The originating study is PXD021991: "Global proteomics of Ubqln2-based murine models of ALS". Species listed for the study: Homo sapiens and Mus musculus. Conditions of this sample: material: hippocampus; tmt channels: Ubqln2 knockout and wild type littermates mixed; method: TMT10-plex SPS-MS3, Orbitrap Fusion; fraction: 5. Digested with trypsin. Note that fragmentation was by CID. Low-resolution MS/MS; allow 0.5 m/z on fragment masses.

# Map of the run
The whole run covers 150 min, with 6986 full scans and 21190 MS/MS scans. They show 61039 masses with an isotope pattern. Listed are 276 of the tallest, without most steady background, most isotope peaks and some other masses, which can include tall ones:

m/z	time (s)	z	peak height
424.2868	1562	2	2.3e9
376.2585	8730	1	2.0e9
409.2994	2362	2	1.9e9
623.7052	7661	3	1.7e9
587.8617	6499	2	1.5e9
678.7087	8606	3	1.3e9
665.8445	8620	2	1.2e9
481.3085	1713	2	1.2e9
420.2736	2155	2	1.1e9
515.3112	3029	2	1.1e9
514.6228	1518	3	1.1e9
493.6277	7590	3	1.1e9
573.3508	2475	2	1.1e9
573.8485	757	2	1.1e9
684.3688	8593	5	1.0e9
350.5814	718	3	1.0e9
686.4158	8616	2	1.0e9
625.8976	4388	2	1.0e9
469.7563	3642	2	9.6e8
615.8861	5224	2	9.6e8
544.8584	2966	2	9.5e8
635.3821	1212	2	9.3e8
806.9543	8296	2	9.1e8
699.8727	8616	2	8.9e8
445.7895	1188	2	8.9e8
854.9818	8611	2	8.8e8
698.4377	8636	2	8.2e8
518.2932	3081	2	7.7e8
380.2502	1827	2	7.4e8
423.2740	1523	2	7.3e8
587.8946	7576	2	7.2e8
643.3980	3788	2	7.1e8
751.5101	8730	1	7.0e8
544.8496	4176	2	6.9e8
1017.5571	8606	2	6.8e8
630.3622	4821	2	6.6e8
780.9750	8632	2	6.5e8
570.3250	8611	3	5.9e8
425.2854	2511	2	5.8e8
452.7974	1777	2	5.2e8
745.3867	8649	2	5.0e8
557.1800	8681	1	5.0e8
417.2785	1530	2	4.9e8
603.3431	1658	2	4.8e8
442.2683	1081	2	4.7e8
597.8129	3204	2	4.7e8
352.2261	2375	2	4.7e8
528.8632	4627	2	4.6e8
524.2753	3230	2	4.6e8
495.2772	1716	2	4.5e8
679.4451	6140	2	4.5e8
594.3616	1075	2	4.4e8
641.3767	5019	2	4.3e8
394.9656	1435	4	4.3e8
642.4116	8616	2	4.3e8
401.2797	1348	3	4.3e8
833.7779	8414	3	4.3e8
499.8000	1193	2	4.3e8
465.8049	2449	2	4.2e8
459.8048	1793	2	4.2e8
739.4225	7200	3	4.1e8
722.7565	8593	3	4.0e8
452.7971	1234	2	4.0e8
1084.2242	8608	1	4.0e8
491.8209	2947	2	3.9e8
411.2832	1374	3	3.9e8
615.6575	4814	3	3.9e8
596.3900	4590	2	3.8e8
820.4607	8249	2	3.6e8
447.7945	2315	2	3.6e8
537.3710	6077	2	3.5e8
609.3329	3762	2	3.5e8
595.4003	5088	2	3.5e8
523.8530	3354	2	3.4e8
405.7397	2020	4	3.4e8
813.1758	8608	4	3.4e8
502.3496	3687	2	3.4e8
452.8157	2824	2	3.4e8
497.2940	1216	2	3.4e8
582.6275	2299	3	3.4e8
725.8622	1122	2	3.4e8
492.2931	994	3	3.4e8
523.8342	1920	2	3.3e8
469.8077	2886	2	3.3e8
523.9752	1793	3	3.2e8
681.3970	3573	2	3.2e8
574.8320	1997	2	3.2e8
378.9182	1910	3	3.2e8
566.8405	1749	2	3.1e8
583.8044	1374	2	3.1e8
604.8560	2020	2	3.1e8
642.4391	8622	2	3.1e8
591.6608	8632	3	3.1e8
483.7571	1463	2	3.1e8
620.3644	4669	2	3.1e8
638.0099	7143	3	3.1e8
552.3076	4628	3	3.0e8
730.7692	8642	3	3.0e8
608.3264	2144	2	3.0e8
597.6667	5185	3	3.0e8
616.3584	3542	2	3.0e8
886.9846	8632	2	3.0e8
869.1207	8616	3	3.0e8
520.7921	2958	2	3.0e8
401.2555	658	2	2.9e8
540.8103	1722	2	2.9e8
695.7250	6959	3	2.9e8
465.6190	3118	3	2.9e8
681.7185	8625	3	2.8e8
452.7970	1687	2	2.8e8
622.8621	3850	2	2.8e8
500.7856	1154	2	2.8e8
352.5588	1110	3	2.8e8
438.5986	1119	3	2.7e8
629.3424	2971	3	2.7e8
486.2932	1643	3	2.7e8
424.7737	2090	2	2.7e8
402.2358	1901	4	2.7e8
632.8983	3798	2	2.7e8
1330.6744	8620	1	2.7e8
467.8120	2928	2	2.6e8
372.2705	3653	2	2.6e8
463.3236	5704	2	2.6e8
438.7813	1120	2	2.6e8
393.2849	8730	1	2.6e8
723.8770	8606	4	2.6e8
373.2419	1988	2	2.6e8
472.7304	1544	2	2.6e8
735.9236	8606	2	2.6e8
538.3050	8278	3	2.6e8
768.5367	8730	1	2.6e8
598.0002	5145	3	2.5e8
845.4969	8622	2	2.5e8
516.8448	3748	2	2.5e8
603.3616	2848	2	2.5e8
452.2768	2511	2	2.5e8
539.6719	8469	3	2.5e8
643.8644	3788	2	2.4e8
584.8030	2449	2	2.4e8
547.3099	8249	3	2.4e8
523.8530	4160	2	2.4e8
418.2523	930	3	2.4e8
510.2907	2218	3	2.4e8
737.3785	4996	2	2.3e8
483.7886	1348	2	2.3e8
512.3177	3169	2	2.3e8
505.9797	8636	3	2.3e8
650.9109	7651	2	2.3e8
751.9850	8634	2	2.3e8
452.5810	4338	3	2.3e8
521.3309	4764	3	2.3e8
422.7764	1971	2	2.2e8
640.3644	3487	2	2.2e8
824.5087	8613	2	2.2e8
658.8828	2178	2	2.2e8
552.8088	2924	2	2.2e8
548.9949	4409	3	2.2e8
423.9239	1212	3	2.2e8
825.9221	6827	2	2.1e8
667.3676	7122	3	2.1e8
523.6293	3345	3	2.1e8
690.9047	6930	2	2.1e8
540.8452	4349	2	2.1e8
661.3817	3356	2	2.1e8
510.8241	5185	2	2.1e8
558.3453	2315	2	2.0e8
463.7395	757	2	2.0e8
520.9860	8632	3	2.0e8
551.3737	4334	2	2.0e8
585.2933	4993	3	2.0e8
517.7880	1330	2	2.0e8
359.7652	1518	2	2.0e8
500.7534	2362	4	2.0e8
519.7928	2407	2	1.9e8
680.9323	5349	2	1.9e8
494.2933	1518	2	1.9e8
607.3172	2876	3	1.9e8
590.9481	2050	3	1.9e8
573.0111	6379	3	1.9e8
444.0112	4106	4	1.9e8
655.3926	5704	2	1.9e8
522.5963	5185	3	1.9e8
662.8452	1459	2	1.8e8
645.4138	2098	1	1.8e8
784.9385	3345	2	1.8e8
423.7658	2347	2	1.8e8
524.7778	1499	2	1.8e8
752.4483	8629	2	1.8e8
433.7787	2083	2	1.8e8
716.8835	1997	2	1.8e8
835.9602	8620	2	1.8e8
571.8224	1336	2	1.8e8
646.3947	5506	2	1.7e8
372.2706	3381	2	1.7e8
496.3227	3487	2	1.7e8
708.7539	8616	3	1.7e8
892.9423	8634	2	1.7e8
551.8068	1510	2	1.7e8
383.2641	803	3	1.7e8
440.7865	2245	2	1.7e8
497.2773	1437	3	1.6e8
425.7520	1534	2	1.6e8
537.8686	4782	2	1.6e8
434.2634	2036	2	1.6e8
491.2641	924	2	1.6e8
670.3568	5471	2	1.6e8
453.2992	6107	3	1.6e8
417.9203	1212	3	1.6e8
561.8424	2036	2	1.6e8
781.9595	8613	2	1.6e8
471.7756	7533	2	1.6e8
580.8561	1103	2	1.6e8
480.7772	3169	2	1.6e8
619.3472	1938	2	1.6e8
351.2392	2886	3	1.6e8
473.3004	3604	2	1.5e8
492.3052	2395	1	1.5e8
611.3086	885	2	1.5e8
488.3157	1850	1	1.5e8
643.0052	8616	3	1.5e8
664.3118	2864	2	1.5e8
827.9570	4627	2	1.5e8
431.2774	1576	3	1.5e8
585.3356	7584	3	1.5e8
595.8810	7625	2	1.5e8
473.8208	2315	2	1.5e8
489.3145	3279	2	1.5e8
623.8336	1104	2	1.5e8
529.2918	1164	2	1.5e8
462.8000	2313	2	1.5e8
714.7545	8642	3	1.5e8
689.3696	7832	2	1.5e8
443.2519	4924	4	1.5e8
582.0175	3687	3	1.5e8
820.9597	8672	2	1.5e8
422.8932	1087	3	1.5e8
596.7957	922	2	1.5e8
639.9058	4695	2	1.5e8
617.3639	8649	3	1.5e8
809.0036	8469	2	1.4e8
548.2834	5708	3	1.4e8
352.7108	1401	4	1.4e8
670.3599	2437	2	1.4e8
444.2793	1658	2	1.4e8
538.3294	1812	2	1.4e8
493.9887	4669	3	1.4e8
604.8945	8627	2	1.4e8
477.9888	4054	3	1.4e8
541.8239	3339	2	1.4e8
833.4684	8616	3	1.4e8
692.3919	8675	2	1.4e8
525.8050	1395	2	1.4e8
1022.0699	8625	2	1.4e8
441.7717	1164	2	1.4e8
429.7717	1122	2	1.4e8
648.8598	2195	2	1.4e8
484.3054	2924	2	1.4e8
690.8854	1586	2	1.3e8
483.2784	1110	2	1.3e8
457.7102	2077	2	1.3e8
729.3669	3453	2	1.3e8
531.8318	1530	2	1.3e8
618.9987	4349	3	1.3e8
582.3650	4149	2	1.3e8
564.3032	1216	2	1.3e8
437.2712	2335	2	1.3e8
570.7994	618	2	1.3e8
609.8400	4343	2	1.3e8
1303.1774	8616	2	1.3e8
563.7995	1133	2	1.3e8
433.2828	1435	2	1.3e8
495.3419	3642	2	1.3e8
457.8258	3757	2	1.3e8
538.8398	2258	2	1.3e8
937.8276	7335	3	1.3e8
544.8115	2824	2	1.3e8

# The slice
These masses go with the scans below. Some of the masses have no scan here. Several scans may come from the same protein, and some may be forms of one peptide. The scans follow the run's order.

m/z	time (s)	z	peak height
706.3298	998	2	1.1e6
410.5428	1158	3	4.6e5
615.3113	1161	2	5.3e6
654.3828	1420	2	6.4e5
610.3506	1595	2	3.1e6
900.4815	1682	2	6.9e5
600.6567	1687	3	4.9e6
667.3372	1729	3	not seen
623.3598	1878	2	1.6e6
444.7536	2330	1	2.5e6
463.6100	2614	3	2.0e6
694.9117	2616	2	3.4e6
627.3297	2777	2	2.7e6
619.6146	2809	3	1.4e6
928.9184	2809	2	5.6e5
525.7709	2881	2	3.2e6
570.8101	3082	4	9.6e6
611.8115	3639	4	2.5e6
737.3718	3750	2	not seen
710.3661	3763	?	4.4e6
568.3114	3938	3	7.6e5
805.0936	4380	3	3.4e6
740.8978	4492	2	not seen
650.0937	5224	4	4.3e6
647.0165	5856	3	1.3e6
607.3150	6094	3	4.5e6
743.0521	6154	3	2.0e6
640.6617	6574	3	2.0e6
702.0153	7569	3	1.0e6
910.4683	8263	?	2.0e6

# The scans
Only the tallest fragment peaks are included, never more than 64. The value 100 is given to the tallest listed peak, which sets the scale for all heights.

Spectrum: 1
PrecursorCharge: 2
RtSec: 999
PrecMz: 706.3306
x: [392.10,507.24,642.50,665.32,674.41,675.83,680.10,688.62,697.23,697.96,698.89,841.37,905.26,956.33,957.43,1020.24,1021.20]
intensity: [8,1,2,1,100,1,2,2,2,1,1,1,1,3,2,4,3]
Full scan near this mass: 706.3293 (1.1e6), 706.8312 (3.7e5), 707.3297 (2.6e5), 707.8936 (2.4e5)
Annotation: {"y(3)": 392.10, "b(7)": 1020.24, "b(7) iso1": 1021.20}
Call: (tmt)-SM(ox)QAIEDC(cam)GR
Estimated probability: 0.60
Also possible: none
From: Long-chain-fatty-acid--CoA ligase 6 (Acsl6, Q91WC3), if the peptide is right

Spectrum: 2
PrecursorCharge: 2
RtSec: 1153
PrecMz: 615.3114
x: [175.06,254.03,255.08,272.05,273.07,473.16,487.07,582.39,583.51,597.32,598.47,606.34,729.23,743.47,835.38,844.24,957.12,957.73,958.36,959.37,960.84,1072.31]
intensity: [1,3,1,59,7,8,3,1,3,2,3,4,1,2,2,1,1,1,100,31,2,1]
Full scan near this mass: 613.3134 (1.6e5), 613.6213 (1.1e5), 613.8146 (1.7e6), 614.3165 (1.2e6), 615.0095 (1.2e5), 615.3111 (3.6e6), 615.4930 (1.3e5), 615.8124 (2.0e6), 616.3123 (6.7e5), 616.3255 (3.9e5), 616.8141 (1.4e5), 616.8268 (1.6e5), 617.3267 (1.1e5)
Annotation: {"y(1)": 175.06, "y(2)-18": 254.03, "y(2)": 272.05, "b(2)": 487.07, "precursor-18^2": 606.34, "b(6)": 958.36, "b(6) iso1": 959.37}
Call: (tmt)-QEMPQDPR
Estimated probability: 0.90
Also possible: none
From: Small glutamine-rich tetratricopeptide repeat-containing protein alpha (Sgta, Q8BJU0)

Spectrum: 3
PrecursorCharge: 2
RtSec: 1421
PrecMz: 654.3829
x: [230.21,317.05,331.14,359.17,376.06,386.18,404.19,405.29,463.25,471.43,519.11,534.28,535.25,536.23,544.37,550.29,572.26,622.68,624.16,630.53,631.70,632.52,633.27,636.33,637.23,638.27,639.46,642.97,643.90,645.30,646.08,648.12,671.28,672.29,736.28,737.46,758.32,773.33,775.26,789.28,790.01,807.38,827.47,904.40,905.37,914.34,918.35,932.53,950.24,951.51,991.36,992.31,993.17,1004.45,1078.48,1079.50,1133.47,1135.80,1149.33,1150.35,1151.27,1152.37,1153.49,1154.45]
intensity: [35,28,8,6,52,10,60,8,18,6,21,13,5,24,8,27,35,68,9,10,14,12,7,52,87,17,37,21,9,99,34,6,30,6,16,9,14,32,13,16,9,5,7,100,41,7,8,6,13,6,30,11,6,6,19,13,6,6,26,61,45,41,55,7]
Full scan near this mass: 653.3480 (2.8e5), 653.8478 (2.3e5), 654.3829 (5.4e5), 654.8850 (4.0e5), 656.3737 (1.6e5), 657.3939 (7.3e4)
Annotation: {"b(1)": 317.05, "y(1)-17": 359.17, "y(1) or a(2)": 376.06, "b(2)-18": 386.18, "b(2)": 404.19, "b(2) iso1": 405.29, "y(2)": 463.25, "y(3)": 550.29, "b(4)": 572.26, "y(4)": 637.23, "y(4) iso1": 638.27, "precursor-18^2": 645.30, "b(5)": 671.28, "b(5) iso1": 672.29, "y(5)": 736.28, "y(5) iso1": 737.46, "b(6)": 758.32, "y(6)-18": 789.28, "y(6)": 807.38, "b(7)-18": 827.47, "y(7)": 904.40, "y(7) iso1": 905.37, "b(8)-18": 914.34, "b(8)": 932.53, "y(8)": 991.36, "y(8) iso1": 992.31}
Call: (tmt)-SSPAVSSSK(tmt)
Estimated probability: 0.99
Also possible: none
From: DENN domain-containing protein 4C (Dennd4c, A6H8H2)

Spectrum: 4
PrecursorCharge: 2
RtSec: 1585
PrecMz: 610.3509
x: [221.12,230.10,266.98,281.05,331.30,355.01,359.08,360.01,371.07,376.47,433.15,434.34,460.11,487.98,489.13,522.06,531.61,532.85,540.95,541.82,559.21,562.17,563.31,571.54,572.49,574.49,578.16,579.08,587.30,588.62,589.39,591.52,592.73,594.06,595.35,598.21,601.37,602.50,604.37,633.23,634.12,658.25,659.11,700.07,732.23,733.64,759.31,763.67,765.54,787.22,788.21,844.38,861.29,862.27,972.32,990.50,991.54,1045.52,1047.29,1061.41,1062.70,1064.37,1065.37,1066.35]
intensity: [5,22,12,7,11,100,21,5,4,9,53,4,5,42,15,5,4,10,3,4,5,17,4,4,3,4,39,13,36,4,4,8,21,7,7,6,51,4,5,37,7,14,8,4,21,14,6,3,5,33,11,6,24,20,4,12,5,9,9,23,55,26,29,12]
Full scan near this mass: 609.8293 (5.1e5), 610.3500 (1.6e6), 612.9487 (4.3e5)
Annotation: {"b(1)": 359.08, "b(1) iso1": 360.01, "y(2)": 433.15, "y(2) iso1": 434.34, "a(2)": 460.11, "b(2)": 487.98, "b(2) iso1": 489.13, "a(3)": 559.21, "y(3)": 562.17, "y(3) iso1": 563.31, "b(3)": 587.30, "precursor-18^2": 601.37, "y(4)": 633.23, "y(4) iso1": 634.12, "b(4)": 658.25, "b(4) iso1": 659.11, "y(5)": 732.23, "a(5)": 759.31, "b(5)": 787.22, "b(5) iso1": 788.21, "y(6)": 861.29}
Call: (tmt)-EEVAEGK(tmt)
Estimated probability: 0.98
Also possible: none
From: Membrane-associated phosphatidylinositol transfer protein 3 (Pitpnm3, Q3UHE1)

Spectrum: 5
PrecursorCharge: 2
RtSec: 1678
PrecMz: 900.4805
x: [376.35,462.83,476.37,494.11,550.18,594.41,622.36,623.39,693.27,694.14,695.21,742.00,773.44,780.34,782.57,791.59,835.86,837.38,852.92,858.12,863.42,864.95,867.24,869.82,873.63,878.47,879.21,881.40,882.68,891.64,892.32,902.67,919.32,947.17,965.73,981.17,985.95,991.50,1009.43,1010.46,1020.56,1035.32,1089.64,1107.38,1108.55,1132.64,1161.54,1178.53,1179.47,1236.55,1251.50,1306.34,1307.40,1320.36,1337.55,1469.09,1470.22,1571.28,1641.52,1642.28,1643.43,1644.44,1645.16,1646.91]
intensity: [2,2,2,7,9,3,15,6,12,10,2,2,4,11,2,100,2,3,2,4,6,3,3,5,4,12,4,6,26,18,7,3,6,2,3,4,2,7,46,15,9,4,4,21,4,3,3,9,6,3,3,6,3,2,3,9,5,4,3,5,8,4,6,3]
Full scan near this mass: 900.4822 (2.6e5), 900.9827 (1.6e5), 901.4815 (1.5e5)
Annotation: {"y(1)": 376.35, "b(2)-18": 476.37, "b(2)": 494.11, "y(3)": 550.18, "a(3)": 594.41, "b(3)": 622.36, "b(3) iso1": 623.39, "b(4)": 693.27, "y(6)-18": 773.44, "b(5)": 780.34, "y(6)": 791.59, "b(6)-18": 863.42, "b(6)": 881.40, "precursor-18^2": 891.64, "y(7)": 919.32, "b(7)-18": 991.50, "b(7)": 1009.43, "b(7) iso1": 1010.46, "y(8)": 1020.56, "y(9)": 1107.38, "y(9) iso1": 1108.55, "y(10)-17": 1161.54, "y(10)": 1178.53, "y(10) iso1": 1179.47, "b(11)": 1337.55}
Call: (tmt)-TYQASTQPGSSSK(tmt)
Estimated probability: 0.99
Also possible: none
From: Cyclin-dependent kinase-like 5 (Cdkl5, Q3UTQ8)

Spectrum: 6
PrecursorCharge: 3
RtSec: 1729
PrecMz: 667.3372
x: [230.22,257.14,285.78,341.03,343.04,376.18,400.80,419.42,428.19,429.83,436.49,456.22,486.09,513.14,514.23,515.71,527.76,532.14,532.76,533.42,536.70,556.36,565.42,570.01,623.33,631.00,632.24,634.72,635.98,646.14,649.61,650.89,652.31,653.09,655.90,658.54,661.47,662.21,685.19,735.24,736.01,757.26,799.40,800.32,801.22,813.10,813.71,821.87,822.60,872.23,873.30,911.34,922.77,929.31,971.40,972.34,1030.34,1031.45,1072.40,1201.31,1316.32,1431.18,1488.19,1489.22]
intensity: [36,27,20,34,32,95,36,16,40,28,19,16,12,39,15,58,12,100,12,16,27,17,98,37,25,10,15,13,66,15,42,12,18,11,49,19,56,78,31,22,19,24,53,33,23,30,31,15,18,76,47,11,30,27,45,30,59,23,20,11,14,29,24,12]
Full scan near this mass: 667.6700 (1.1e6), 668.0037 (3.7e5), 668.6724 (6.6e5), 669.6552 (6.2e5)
Annotation: {"a(2)": 428.19, "b(2)": 456.22, "y(10)^2": 486.09, "y(11)-18^2": 527.76, "y(11)^2": 536.70, "b(9)^2": 623.33, "y(7) or y(13)^2": 658.54, "precursor-18^3": 661.47, "y(16)^2": 821.87, "y(10)": 971.40, "y(10) iso1": 972.34, "y(11)": 1072.40}
Call: (tmt)-EPEVPFTTDPSGNPAGR
Estimated probability: 0.60
Also possible: none
From: Radial spoke head protein 3 homolog A (Rsph3a, Q3UFY4), if the peptide is right

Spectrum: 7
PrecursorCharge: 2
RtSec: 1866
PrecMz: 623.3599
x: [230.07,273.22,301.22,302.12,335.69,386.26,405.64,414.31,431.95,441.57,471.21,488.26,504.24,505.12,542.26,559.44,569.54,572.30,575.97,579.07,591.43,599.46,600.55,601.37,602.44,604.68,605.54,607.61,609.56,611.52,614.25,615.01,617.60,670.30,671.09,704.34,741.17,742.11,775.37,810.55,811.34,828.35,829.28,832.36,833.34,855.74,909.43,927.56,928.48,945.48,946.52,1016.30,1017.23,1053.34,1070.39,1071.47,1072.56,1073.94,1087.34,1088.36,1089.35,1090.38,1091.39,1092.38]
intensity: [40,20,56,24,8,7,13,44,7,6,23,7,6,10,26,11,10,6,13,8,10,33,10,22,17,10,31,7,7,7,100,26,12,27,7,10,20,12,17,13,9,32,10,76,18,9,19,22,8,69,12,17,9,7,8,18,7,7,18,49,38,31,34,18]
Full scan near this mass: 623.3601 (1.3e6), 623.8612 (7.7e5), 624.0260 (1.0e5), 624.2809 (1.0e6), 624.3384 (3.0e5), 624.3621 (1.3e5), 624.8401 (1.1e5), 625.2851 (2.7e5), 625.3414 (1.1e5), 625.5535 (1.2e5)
Annotation: {"a(1)": 273.22, "b(1)": 301.22, "a(2)": 386.26, "b(2)": 414.31, "b(3)": 471.21, "y(5)-17": 488.26, "y(5)": 505.12, "b(4)": 542.26, "precursor-18^2": 614.25, "b(5)": 670.30, "y(7)": 704.34, "y(8)": 775.37, "b(7)-18": 810.55, "b(7)": 828.35, "b(7) iso1": 829.28, "y(9)": 832.36, "y(9) iso1": 833.34, "b(8)-18": 909.43, "b(8)": 927.56, "y(10)": 945.48, "y(10) iso1": 946.52, "b(10)-18": 1053.34, "b(10)": 1071.47, "b(10) iso1": 1072.56}
Call: (tmt)-ALGAQASVGSR
Estimated probability: 0.99
Also possible: none
From: BRISC and BRCA1-A complex member 1 (Babam1, Q3UI43)

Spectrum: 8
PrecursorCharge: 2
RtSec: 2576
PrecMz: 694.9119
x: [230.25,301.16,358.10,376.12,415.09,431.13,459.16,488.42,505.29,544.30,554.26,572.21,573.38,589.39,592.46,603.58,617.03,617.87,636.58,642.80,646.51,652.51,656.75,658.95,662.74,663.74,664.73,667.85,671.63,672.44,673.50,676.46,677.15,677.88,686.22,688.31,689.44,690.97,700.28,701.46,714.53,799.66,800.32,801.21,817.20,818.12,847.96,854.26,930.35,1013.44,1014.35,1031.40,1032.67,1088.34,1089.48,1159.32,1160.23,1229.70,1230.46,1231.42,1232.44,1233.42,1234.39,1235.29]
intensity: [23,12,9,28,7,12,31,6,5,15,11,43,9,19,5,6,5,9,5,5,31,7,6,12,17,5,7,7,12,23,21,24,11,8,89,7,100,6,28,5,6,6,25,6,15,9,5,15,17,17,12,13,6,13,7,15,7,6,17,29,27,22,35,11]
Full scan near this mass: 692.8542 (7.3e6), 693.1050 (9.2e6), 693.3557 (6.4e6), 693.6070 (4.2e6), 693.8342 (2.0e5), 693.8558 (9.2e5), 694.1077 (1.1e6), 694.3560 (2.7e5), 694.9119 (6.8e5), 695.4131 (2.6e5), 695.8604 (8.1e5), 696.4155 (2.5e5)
Annotation: {"b(1)": 301.16, "b(2)": 358.10, "y(1)": 376.12, "a(3)": 431.13, "b(3)": 459.16, "y(2)": 505.29, "b(4)-18": 554.26, "b(4)": 572.21, "b(4) iso1": 573.38, "y(4)": 689.44, "b(5)": 700.28, "b(5) iso1": 701.46, "y(5)-17": 800.32, "y(5)-17 iso1": 801.21, "y(5)": 817.20, "y(5) iso1": 818.12, "y(6)": 930.35, "b(8)": 1013.44, "b(8) iso1": 1014.35, "y(7)": 1031.40, "y(8)": 1088.34, "y(8) iso1": 1089.48}
Call: (tmt)-AGTLQPSEK(tmt)
Estimated probability: 0.99
Also possible: none
From: Cyclin-dependent kinase-like 5 (Cdkl5, Q3UTQ8)

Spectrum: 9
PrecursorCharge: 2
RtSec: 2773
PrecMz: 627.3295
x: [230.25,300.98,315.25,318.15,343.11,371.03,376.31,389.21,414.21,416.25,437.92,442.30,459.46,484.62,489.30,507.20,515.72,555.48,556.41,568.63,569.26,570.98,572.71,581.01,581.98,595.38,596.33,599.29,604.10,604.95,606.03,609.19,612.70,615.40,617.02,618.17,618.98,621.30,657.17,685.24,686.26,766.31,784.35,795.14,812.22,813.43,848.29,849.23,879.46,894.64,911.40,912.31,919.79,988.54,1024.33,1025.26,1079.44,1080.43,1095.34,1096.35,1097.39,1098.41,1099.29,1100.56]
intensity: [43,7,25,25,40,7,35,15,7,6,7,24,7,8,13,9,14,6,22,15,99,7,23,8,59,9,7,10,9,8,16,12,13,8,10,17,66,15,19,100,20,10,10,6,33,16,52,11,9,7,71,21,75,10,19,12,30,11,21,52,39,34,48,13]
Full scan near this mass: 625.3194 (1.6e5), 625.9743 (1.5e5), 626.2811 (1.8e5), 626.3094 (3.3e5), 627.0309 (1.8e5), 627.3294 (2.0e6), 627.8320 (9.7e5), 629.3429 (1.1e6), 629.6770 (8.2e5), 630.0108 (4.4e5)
Annotation: {"a(1)": 315.25, "y(2)-17": 318.15, "b(1)": 343.11, "a(2)": 414.21, "b(2)": 442.30, "b(3)": 556.41, "y(4)": 569.26, "precursor-18^2": 618.17, "b(4)": 685.24, "b(4) iso1": 686.26, "y(6)-17": 795.14, "y(6)": 812.22, "b(5)": 848.29, "b(5) iso1": 849.23, "y(7)": 911.40, "y(7) iso1": 912.31, "b(7)": 1079.44, "b(7) iso1": 1080.43}
Call: (tmt)-LVNEYAC(cam)R
Estimated probability: 0.99
Also possible: none
From: Isoform 3 of Rab GTPase-activating protein 1-like (Rabgap1l, A6H6A9-3) (or a close relative)

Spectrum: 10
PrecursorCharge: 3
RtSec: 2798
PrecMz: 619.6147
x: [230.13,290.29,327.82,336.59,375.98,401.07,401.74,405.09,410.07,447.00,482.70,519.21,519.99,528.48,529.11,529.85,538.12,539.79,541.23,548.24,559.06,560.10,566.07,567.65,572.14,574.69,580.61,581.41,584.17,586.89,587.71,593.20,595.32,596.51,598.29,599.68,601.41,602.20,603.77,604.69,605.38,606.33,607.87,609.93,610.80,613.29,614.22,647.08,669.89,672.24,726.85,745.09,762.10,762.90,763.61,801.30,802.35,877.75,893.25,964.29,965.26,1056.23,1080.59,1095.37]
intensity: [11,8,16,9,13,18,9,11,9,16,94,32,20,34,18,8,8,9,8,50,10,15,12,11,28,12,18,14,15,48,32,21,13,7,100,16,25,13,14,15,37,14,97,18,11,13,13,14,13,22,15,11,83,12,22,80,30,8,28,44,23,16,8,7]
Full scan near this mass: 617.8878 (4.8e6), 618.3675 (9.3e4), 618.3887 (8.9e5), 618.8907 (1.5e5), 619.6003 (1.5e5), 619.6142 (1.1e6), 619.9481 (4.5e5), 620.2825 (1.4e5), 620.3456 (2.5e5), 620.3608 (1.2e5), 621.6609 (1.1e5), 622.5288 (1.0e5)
Annotation: {"y(3)": 405.09, "y(7)^2": 447.00, "b(6)^2": 482.70, "y(4)": 519.21, "y(8)^2": 528.48, "b(3)-18": 541.23, "b(7)^2": 548.24, "b(3)": 559.06, "y(9)^2": 593.20, "b(8)^2": 605.38, "y(5)": 647.08, "b(9)^2": 669.89, "b(4)": 672.24, "b(10)^2": 726.85, "y(6)": 762.10, "b(5)": 801.30, "b(5) iso1": 802.35, "y(7)": 893.25, "b(6)": 964.29, "b(6) iso1": 965.26, "y(8)": 1056.23, "b(7)": 1095.37}
Call: (tmt)-QNSLEYMDQNDDR
Estimated probability: 0.99
Also possible: none
From: Hepatic and glial cell adhesion molecule (Hepacam, Q640R3)

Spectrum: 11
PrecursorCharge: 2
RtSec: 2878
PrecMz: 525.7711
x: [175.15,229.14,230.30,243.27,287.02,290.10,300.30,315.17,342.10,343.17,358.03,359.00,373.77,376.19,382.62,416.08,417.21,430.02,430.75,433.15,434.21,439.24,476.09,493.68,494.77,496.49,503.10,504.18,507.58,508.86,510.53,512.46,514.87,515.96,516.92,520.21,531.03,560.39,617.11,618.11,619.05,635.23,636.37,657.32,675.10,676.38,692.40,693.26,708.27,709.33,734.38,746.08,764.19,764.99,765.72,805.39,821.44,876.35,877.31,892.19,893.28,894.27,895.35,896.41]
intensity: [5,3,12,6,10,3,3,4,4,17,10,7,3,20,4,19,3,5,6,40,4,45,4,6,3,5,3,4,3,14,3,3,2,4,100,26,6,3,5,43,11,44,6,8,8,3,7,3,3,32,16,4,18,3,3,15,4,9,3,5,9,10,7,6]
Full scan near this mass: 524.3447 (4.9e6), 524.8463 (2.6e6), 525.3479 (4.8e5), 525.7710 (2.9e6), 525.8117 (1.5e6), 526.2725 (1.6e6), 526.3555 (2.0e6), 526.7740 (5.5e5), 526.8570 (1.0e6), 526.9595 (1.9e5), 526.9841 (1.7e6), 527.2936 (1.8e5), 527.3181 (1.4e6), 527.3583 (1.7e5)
Annotation: {"b(2)": 287.02, "y(1)": 376.19, "y(5)^2": 382.62, "b(3)": 416.08, "b(3) iso1": 417.21, "y(2)": 433.15, "y(2) iso1": 434.21, "y(6)^2": 439.24, "precursor-18^2": 516.92, "y(3)": 520.21, "b(4)": 531.03, "b(5)": 618.11, "b(5) iso1": 619.05, "y(4)": 635.23, "y(4) iso1": 636.37, "b(6)": 675.10, "y(5)": 764.19}
Call: (ac)-MIEDSGK(tmt)
Estimated probability: 0.99
Also possible: none
From: Dystrobrevin alpha (Dtna, Q9D2N4)

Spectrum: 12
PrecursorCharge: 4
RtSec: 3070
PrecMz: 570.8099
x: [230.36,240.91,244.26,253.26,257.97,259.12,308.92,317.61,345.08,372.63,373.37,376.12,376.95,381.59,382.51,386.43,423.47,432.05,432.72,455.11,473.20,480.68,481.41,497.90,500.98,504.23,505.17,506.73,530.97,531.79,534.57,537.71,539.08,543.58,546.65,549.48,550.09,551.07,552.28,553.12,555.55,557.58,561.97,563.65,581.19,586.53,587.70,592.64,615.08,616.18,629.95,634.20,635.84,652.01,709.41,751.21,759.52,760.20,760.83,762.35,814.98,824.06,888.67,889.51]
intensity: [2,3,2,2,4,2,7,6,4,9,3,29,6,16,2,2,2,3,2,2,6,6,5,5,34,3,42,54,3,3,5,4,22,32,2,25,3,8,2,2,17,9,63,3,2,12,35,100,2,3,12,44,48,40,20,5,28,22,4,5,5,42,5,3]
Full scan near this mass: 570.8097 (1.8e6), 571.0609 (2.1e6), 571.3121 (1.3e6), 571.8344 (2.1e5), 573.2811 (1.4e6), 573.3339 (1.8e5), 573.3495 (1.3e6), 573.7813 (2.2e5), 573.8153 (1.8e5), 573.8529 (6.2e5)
Annotation: {"b(1)": 345.08, "y(1)": 376.12, "y(1) iso1": 376.95, "y(4)^2": 381.59, "y(2)": 505.17, "b(6)^2": 587.70, "y(3)": 634.20, "b(7)^2": 652.01, "b(8)^2": 709.41, "b(9)^2": 760.20, "y(4)": 762.35, "b(10)^2": 824.06}
Call: (tmt)-DK(tmt)EETIQDTQEEK(tmt)
Estimated probability: 0.99
Also possible: none
From: Band 4.1-like protein 2 (Epb41l2, O70318)

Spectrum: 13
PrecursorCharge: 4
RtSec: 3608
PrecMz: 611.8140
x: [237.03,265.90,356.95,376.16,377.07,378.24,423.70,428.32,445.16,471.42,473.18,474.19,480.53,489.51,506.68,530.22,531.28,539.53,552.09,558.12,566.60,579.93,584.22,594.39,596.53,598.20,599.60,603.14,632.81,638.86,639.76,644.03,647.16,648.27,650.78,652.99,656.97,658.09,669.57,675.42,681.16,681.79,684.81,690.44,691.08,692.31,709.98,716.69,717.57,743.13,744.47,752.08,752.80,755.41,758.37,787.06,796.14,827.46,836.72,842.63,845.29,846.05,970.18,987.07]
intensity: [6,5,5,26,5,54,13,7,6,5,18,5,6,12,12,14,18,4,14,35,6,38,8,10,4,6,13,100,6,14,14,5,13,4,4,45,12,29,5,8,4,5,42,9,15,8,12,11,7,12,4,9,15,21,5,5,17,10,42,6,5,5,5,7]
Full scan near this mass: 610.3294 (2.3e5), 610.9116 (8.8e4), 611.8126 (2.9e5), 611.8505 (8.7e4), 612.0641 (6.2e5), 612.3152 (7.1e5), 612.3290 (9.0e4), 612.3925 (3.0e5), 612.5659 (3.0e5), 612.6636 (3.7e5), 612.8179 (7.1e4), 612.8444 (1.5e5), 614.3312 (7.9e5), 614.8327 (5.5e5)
Annotation: {"y(2)^2": 237.03, "y(1)": 376.16, "y(1) iso1": 377.07, "y(6)^2": 378.24, "y(2)": 473.18, "y(2) iso1": 474.19, "y(9)^2": 506.68, "y(3)": 530.22, "b(9)^2": 531.28, "y(4)-17": 584.22, "y(12)^2": 599.60, "b(12)^2": 652.99, "y(13)^2": 656.97, "b(13)^2": 681.16, "b(14)^2": 716.69, "y(15)^2 or b(15)-18^2": 743.13, "b(15)^2": 752.80, "y(6)": 755.41, "b(16)^2": 796.14, "b(17)^2": 845.29}
Call: (tmt)-SEGEGEAATADGGAASVPGAGPK(tmt)
Estimated probability: 0.99
Also possible: none
From: BRISC and BRCA1-A complex member 1 (Babam1, Q3UI43)

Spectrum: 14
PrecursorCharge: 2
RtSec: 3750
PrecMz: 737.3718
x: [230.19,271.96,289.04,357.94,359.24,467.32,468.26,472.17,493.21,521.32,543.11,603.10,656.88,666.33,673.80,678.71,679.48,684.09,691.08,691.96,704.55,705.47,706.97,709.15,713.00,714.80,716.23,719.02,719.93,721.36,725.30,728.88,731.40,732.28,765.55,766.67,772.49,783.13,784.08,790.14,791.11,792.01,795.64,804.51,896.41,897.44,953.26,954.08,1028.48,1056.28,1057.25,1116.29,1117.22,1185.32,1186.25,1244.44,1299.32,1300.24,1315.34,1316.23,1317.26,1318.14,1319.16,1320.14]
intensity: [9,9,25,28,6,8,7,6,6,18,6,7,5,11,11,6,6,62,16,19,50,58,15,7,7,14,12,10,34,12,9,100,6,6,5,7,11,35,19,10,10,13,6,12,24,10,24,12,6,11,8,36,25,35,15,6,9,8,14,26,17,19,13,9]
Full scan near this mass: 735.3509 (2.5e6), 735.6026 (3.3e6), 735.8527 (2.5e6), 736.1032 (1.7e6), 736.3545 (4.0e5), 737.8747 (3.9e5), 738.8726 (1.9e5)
Annotation: {"y(2)-17": 271.96, "y(2)": 289.04, "b(1)": 357.94, "a(2)": 493.21, "b(2)": 521.32, "b(3)-18": 666.33, "b(3)": 684.09, "y(5)": 691.08, "b(4)": 783.13, "b(4) iso1": 784.08, "y(6)": 790.14, "b(5)": 896.41, "b(5) iso1": 897.44, "y(7)": 953.26, "y(7) iso1": 954.08, "a(6)": 1028.48, "b(6)": 1056.28, "b(6) iso1": 1057.25, "y(8)": 1116.29, "y(8) iso1": 1117.22, "b(7)": 1185.32, "b(7) iso1": 1186.25, "b(8)": 1299.32, "b(8) iso1": 1300.24}
Call: (tmt)-QYYVLC(cam)ENR
Estimated probability: 0.99
Also possible: none
From: ATP-dependent RNA helicase DDX25 (Ddx25, Q9QY15)

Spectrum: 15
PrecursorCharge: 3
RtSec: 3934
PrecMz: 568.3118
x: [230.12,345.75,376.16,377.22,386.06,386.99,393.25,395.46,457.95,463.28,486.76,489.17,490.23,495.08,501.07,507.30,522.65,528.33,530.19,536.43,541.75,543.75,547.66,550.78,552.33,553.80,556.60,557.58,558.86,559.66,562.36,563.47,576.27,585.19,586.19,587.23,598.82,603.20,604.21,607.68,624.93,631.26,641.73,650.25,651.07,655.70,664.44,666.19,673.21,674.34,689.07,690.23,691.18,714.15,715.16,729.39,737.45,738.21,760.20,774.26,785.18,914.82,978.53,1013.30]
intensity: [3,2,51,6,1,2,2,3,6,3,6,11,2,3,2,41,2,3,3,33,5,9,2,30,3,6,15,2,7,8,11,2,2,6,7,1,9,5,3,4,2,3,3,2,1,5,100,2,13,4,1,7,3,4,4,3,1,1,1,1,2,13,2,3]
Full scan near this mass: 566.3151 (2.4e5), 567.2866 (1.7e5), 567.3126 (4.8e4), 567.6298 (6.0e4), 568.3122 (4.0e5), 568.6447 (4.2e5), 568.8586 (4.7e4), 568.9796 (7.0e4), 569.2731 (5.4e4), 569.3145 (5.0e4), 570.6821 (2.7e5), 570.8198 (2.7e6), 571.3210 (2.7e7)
Annotation: {"y(1)": 376.16, "y(1) iso1": 377.22, "y(2)": 489.17, "y(2) iso1": 490.23, "y(7)^2": 495.08, "b(9)^2": 507.30, "b(10)^2": 550.78, "y(8)^2": 559.66, "precursor-18^3": 562.36, "y(3)-17": 586.19, "y(3)-17 iso1": 587.23, "b(11)-18^2": 598.82, "y(3)": 603.20, "b(11)^2": 607.68, "b(12)^2": 664.44, "y(10)^2 or y(4)-17": 673.21, "y(4)": 690.23, "y(4) iso1": 691.18, "b(6)": 714.15, "b(7)": 785.18, "b(9)": 1013.30}
Call: TQQQVEAEVSNIK(tmt)
Estimated probability: 0.99
Also possible: none
From: COP9 signalosome complex subunit 7b (Cops7b, Q8BV13)

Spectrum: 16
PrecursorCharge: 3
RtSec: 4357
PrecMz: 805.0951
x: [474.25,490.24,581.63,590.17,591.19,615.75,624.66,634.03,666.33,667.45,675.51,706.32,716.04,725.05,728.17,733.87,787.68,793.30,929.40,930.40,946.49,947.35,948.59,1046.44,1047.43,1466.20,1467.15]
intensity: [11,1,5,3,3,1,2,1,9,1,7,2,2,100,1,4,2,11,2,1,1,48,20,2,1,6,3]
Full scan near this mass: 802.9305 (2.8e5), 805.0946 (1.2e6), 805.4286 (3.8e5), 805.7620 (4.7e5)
Annotation: {"y(6)^2": 474.25, "y(2)": 490.24, "b(11)^2": 590.17, "b(13)-18^2": 675.51, "b(14)-18^2": 725.05, "b(14)^2": 733.87, "y(6)": 947.35, "y(7)": 1046.44, "y(7) iso1": 1047.43}
Call: (tmt)-GTGASATTTTTSTVPC(cam)VTNK(tmt)
Estimated probability: 0.60
Also possible: none
From: Poly(rC) binding protein 2 (Pcbp2, A0AAQ4VMQ7), if the peptide is right

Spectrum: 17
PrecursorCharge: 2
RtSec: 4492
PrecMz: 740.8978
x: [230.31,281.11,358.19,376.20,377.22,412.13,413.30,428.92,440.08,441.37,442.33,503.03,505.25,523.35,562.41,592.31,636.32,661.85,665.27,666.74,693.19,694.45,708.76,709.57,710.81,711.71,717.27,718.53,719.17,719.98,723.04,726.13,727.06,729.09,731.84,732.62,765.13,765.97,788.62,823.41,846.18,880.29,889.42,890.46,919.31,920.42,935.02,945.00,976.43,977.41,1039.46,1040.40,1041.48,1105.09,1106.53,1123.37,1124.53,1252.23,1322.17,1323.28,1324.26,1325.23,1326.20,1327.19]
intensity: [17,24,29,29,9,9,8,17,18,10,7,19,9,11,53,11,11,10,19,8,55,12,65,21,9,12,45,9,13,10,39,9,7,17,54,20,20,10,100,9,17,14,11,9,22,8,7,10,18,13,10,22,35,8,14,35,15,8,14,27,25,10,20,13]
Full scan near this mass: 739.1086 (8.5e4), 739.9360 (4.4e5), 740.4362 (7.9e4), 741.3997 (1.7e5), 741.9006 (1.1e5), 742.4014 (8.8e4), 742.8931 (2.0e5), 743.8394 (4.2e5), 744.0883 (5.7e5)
Annotation: {"b(1)": 358.19, "y(1)": 376.20, "y(1) iso1": 377.22, "b(2) or y(2)": 505.25, "b(4)": 693.19, "precursor-18^2": 731.84, "y(5)": 788.62, "b(6) or y(6)": 919.31, "y(7) or b(7)": 976.43, "y(8)-17": 1106.53, "y(8)": 1123.37, "y(8) iso1": 1124.53}
Call: (tmt)-QFGMPEGEK(tmt)
Estimated probability: 0.99
Also possible: none
From: TBC1 domain family member 9B (Tbc1d9b, Q5SVR0)

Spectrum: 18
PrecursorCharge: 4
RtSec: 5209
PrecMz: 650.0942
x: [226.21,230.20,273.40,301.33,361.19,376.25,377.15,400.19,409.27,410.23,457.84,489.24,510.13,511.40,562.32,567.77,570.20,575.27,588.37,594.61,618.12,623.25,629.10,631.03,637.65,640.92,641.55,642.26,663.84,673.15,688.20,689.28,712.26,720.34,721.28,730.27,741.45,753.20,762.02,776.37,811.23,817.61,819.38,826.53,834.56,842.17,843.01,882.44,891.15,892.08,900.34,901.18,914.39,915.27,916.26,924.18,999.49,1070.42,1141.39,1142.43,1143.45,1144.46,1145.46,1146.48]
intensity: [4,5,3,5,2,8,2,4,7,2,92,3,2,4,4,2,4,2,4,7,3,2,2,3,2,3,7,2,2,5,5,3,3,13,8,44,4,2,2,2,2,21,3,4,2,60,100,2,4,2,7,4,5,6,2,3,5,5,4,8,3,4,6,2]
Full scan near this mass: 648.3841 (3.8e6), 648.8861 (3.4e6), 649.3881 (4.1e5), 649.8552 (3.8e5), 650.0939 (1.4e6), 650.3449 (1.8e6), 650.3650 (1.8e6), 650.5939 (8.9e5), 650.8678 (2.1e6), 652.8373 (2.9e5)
Annotation: {"y(8)^2": 457.84, "y(4)": 510.13, "b(3)": 575.27, "y(5)": 623.25, "y(6)": 720.34, "b(10)^2": 730.27, "y(13)^2": 762.02, "y(14)^2": 826.53, "b(12)^2": 842.17, "y(8)": 914.39}
Call: (tmt)-SEEIEEENRIPQPPPITHPR
Estimated probability: 0.99
Also possible: none
From: RILP-like protein 1 (Rilpl1, Q9JJC6)

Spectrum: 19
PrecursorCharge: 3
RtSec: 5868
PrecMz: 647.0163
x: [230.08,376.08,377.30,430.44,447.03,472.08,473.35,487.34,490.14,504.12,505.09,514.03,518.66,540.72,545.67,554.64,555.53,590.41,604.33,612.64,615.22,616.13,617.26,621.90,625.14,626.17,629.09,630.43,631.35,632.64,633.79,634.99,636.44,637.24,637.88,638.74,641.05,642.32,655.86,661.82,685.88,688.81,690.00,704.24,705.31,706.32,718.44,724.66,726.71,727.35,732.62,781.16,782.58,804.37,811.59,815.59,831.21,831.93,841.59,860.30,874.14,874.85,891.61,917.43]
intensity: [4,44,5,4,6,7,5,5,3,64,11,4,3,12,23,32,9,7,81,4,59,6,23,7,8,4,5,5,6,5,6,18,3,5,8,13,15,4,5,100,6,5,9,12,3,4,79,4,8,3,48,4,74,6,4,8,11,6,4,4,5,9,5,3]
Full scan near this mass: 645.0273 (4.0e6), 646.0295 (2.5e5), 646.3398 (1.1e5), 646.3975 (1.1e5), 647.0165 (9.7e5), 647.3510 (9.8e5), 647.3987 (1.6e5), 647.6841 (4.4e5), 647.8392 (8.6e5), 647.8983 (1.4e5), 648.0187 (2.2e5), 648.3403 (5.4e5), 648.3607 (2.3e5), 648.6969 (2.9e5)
Annotation: {"y(1)": 376.08, "y(2)": 504.12, "y(2) iso1": 505.09, "y(7)^2": 540.72, "b(7)-18^2": 545.67, "b(7)^2": 554.64, "b(8)^2": 604.33, "y(3)": 617.26, "precursor-18^3": 641.05, "b(9)^2": 661.82, "b(10)^2": 718.44, "b(11)^2": 782.58, "y(5)": 831.21, "b(5)": 860.30}
Call: (tmt)-QHSYDTFVDLQK(tmt)
Estimated probability: 0.99
Also possible: none
From: Glutamate receptor ionotropic, NMDA 2B (Grin2b, Q01097)

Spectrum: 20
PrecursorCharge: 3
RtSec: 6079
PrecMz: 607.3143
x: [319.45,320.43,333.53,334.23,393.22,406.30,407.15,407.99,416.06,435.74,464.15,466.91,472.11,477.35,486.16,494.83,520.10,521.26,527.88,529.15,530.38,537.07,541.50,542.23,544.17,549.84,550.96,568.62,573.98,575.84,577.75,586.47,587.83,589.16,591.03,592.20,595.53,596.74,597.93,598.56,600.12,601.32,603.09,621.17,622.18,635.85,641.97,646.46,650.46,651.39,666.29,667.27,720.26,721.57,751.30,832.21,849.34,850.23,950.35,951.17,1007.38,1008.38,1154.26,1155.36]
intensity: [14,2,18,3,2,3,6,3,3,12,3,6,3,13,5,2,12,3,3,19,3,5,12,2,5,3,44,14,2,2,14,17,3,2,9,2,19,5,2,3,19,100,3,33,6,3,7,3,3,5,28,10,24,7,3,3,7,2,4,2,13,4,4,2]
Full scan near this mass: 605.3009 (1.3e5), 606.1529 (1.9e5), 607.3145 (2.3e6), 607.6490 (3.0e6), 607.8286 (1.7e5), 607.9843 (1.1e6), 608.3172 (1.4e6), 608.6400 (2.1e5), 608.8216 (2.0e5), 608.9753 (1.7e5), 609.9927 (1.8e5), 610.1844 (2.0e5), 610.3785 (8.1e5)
Annotation: {"b(3)^2": 333.53, "b(4)^2": 407.15, "b(5)^2": 435.74, "b(6)-18^2": 477.35, "b(6)^2": 486.16, "y(5)": 520.10, "y(5) iso1": 521.26, "b(2)": 529.15, "b(7)^2": 550.96, "y(11)-18^2": 568.62, "y(11)^2": 577.75, "b(8)^2": 600.12, "precursor-18^3": 601.32, "y(6)": 621.17, "y(6) iso1": 622.18, "y(12)^2": 646.46, "b(3)": 666.29, "b(3) iso1": 667.27, "y(7)": 720.26, "b(11)^2": 751.30, "y(8)": 849.34, "y(8) iso1": 850.23, "y(9)": 950.35, "y(9) iso1": 951.17, "y(10)": 1007.38, "y(10) iso1": 1008.38}
Call: (tmt)-WIHFGTEVTNSSGR
Estimated probability: 0.99
Also possible: none
From: Membrane-associated phosphatidylinositol transfer protein 1 (Pitpnm1, O35954)

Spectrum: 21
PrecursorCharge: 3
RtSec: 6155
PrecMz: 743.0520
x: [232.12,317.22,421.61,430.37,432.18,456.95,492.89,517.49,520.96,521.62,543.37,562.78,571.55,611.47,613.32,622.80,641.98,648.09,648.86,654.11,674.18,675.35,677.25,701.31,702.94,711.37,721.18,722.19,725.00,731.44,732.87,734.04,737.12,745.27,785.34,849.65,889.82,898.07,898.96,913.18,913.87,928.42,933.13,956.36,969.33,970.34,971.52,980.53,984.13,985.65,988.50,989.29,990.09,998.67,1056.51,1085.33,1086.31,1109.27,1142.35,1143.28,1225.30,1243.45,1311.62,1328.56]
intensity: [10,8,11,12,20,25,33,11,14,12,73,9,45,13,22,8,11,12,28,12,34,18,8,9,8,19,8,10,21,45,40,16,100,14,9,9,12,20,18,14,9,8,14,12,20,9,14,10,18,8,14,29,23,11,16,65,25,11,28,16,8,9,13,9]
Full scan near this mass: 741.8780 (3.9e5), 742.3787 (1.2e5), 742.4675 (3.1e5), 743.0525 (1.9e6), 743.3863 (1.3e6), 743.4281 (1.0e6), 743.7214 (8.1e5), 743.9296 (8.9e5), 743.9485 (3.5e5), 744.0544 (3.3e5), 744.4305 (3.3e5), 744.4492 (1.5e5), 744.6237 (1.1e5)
Annotation: {"y(2)": 232.12, "y(4)": 432.18, "b(8)^2": 492.89, "y(10)^2": 543.37, "b(10)-18^2": 562.78, "b(10)^2": 571.55, "b(4)": 674.18, "b(4) iso1": 675.35, "y(15)-18^2": 732.87, "precursor-18^3": 737.12, "b(5)": 745.27, "b(7)": 913.18, "a(8)": 956.36, "b(8)": 984.13, "y(9)": 988.50, "b(18)^2": 998.67, "y(10)": 1085.33, "y(10) iso1": 1086.31, "b(10)": 1142.35, "b(10) iso1": 1143.28, "y(12)": 1243.45}
Call: (tmt)-DEAEAPAAGTPQLSEVSLGR
Estimated probability: 0.90
Also possible: none
From: Membrane-associated phosphatidylinositol transfer protein 3 (Pitpnm3, Q3UHE1)

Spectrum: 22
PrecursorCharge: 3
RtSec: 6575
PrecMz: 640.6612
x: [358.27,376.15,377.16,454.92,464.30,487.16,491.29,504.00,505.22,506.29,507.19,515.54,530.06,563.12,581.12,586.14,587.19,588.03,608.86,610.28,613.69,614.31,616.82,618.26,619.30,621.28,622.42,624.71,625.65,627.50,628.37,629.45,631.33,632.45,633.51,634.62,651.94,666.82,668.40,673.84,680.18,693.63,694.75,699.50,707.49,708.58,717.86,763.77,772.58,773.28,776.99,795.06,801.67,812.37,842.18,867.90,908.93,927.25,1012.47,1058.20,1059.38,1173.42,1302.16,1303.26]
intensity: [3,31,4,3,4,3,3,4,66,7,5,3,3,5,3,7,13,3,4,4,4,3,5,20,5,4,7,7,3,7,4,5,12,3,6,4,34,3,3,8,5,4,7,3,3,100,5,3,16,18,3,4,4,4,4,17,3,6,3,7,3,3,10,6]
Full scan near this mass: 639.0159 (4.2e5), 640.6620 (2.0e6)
Annotation: {"y(1)": 376.15, "y(1) iso1": 377.16, "y(2)-18": 487.16, "y(2)": 505.22, "y(2) iso1": 506.29, "b(3)": 586.14, "b(8)^2": 587.19, "y(3)": 618.26, "b(9)^2": 651.94, "b(10)^2": 708.58, "b(11)^2": 772.58, "b(5)": 812.37, "b(6)": 927.25, "b(8)": 1173.42}
Call: (tmt)-QLDPEDMDEIEK(tmt)
Estimated probability: 0.99
Also possible: none
From: ATP-dependent RNA helicase DDX25 (Ddx25, Q9QY15)

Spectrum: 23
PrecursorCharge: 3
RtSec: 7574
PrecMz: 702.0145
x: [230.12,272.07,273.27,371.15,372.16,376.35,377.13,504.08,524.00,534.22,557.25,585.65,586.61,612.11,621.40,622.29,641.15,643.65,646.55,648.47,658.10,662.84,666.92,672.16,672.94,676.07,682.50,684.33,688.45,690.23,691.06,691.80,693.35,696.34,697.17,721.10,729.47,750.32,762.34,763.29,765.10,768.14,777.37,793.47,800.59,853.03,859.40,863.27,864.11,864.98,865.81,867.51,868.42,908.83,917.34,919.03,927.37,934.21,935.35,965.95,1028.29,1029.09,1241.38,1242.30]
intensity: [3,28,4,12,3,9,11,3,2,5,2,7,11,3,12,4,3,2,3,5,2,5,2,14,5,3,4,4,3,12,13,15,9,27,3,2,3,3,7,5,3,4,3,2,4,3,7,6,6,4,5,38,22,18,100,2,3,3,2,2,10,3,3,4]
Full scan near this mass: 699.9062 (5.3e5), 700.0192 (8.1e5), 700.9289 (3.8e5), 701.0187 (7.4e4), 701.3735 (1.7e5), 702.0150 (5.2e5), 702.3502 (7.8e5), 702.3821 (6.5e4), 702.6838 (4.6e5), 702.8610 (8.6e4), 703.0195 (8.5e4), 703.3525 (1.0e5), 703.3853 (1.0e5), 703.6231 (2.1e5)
Annotation: no ion series assigned
Call: not identified

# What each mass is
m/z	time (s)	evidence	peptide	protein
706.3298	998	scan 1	(tmt)-SM(ox)QAIEDC(cam)GR (uncertain)	Acsl6, if the peptide is right
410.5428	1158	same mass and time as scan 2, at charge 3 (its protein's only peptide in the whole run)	(tmt)-QEMPQDPR	Sgta (rests on one peptide)
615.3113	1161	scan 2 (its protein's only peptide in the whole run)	(tmt)-QEMPQDPR	Sgta (rests on one peptide)
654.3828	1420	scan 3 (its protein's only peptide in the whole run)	(tmt)-SSPAVSSSK(tmt)	Dennd4c (rests on one peptide)
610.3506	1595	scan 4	(tmt)-EEVAEGK(tmt)	Pitpnm3
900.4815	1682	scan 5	(tmt)-TYQASTQPGSSSK(tmt)	Cdkl5
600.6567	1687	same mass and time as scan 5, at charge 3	(tmt)-TYQASTQPGSSSK(tmt)	Cdkl5
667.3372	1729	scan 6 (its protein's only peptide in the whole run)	(tmt)-EPEVPFTTDPSGNPAGR (uncertain)	Rsph3a, if the peptide is right (rests on one peptide)
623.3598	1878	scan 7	(tmt)-ALGAQASVGSR	Babam1
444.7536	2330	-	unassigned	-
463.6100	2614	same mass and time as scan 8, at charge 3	(tmt)-AGTLQPSEK(tmt)	Cdkl5
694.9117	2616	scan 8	(tmt)-AGTLQPSEK(tmt)	Cdkl5
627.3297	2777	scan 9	(tmt)-LVNEYAC(cam)R	Rabgap1l (or a close relative)
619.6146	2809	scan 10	(tmt)-QNSLEYMDQNDDR	Hepacam
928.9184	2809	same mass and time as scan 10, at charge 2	(tmt)-QNSLEYMDQNDDR	Hepacam
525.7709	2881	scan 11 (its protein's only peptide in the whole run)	(ac)-MIEDSGK(tmt)	Dtna (rests on one peptide)
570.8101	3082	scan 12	(tmt)-DK(tmt)EETIQDTQEEK(tmt)	Epb41l2
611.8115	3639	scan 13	(tmt)-SEGEGEAATADGGAASVPGAGPK(tmt)	Babam1
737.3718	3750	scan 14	(tmt)-QYYVLC(cam)ENR	Ddx25
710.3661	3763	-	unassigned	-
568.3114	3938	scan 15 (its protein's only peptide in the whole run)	TQQQVEAEVSNIK(tmt)	Cops7b (rests on one peptide)
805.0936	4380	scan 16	(tmt)-GTGASATTTTTSTVPC(cam)VTNK(tmt) (uncertain)	Pcbp2, if the peptide is right
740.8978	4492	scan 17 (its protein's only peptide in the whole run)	(tmt)-QFGMPEGEK(tmt)	Tbc1d9b (rests on one peptide)
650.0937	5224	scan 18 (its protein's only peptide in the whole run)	(tmt)-SEEIEEENRIPQPPPITHPR	Rilpl1 (rests on one peptide)
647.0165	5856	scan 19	(tmt)-QHSYDTFVDLQK(tmt)	Grin2b
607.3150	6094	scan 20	(tmt)-WIHFGTEVTNSSGR	Pitpnm1
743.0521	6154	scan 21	(tmt)-DEAEAPAAGTPQLSEVSLGR	Pitpnm3
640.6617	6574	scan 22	(tmt)-QLDPEDMDEIEK(tmt)	Ddx25
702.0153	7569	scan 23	unassigned	-
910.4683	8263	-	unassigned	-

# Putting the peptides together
- Scans 4 and 21: 2 peptides of Membrane-associated phosphatidylinositol transfer protein 3 (Pitpnm3, Q3UHE1). These scans cover residues 40-46 and 370-389 of its 974 residues.
- Scans 5 and 8: 2 peptides of Cyclin-dependent kinase-like 5 (Cdkl5, Q3UTQ8). These scans cover residues 383-395 and 455-463 of its 938 residues.
- Scans 7 and 13: 2 peptides of BRISC and BRCA1-A complex member 1 (Babam1, Q3UI43). These scans cover residues 42-75 of its 333 residues.
- Scans 14 and 22: 2 peptides of ATP-dependent RNA helicase DDX25 (Ddx25, Q9QY15). These scans cover residues 315-323 and 470-481 of its 484 residues.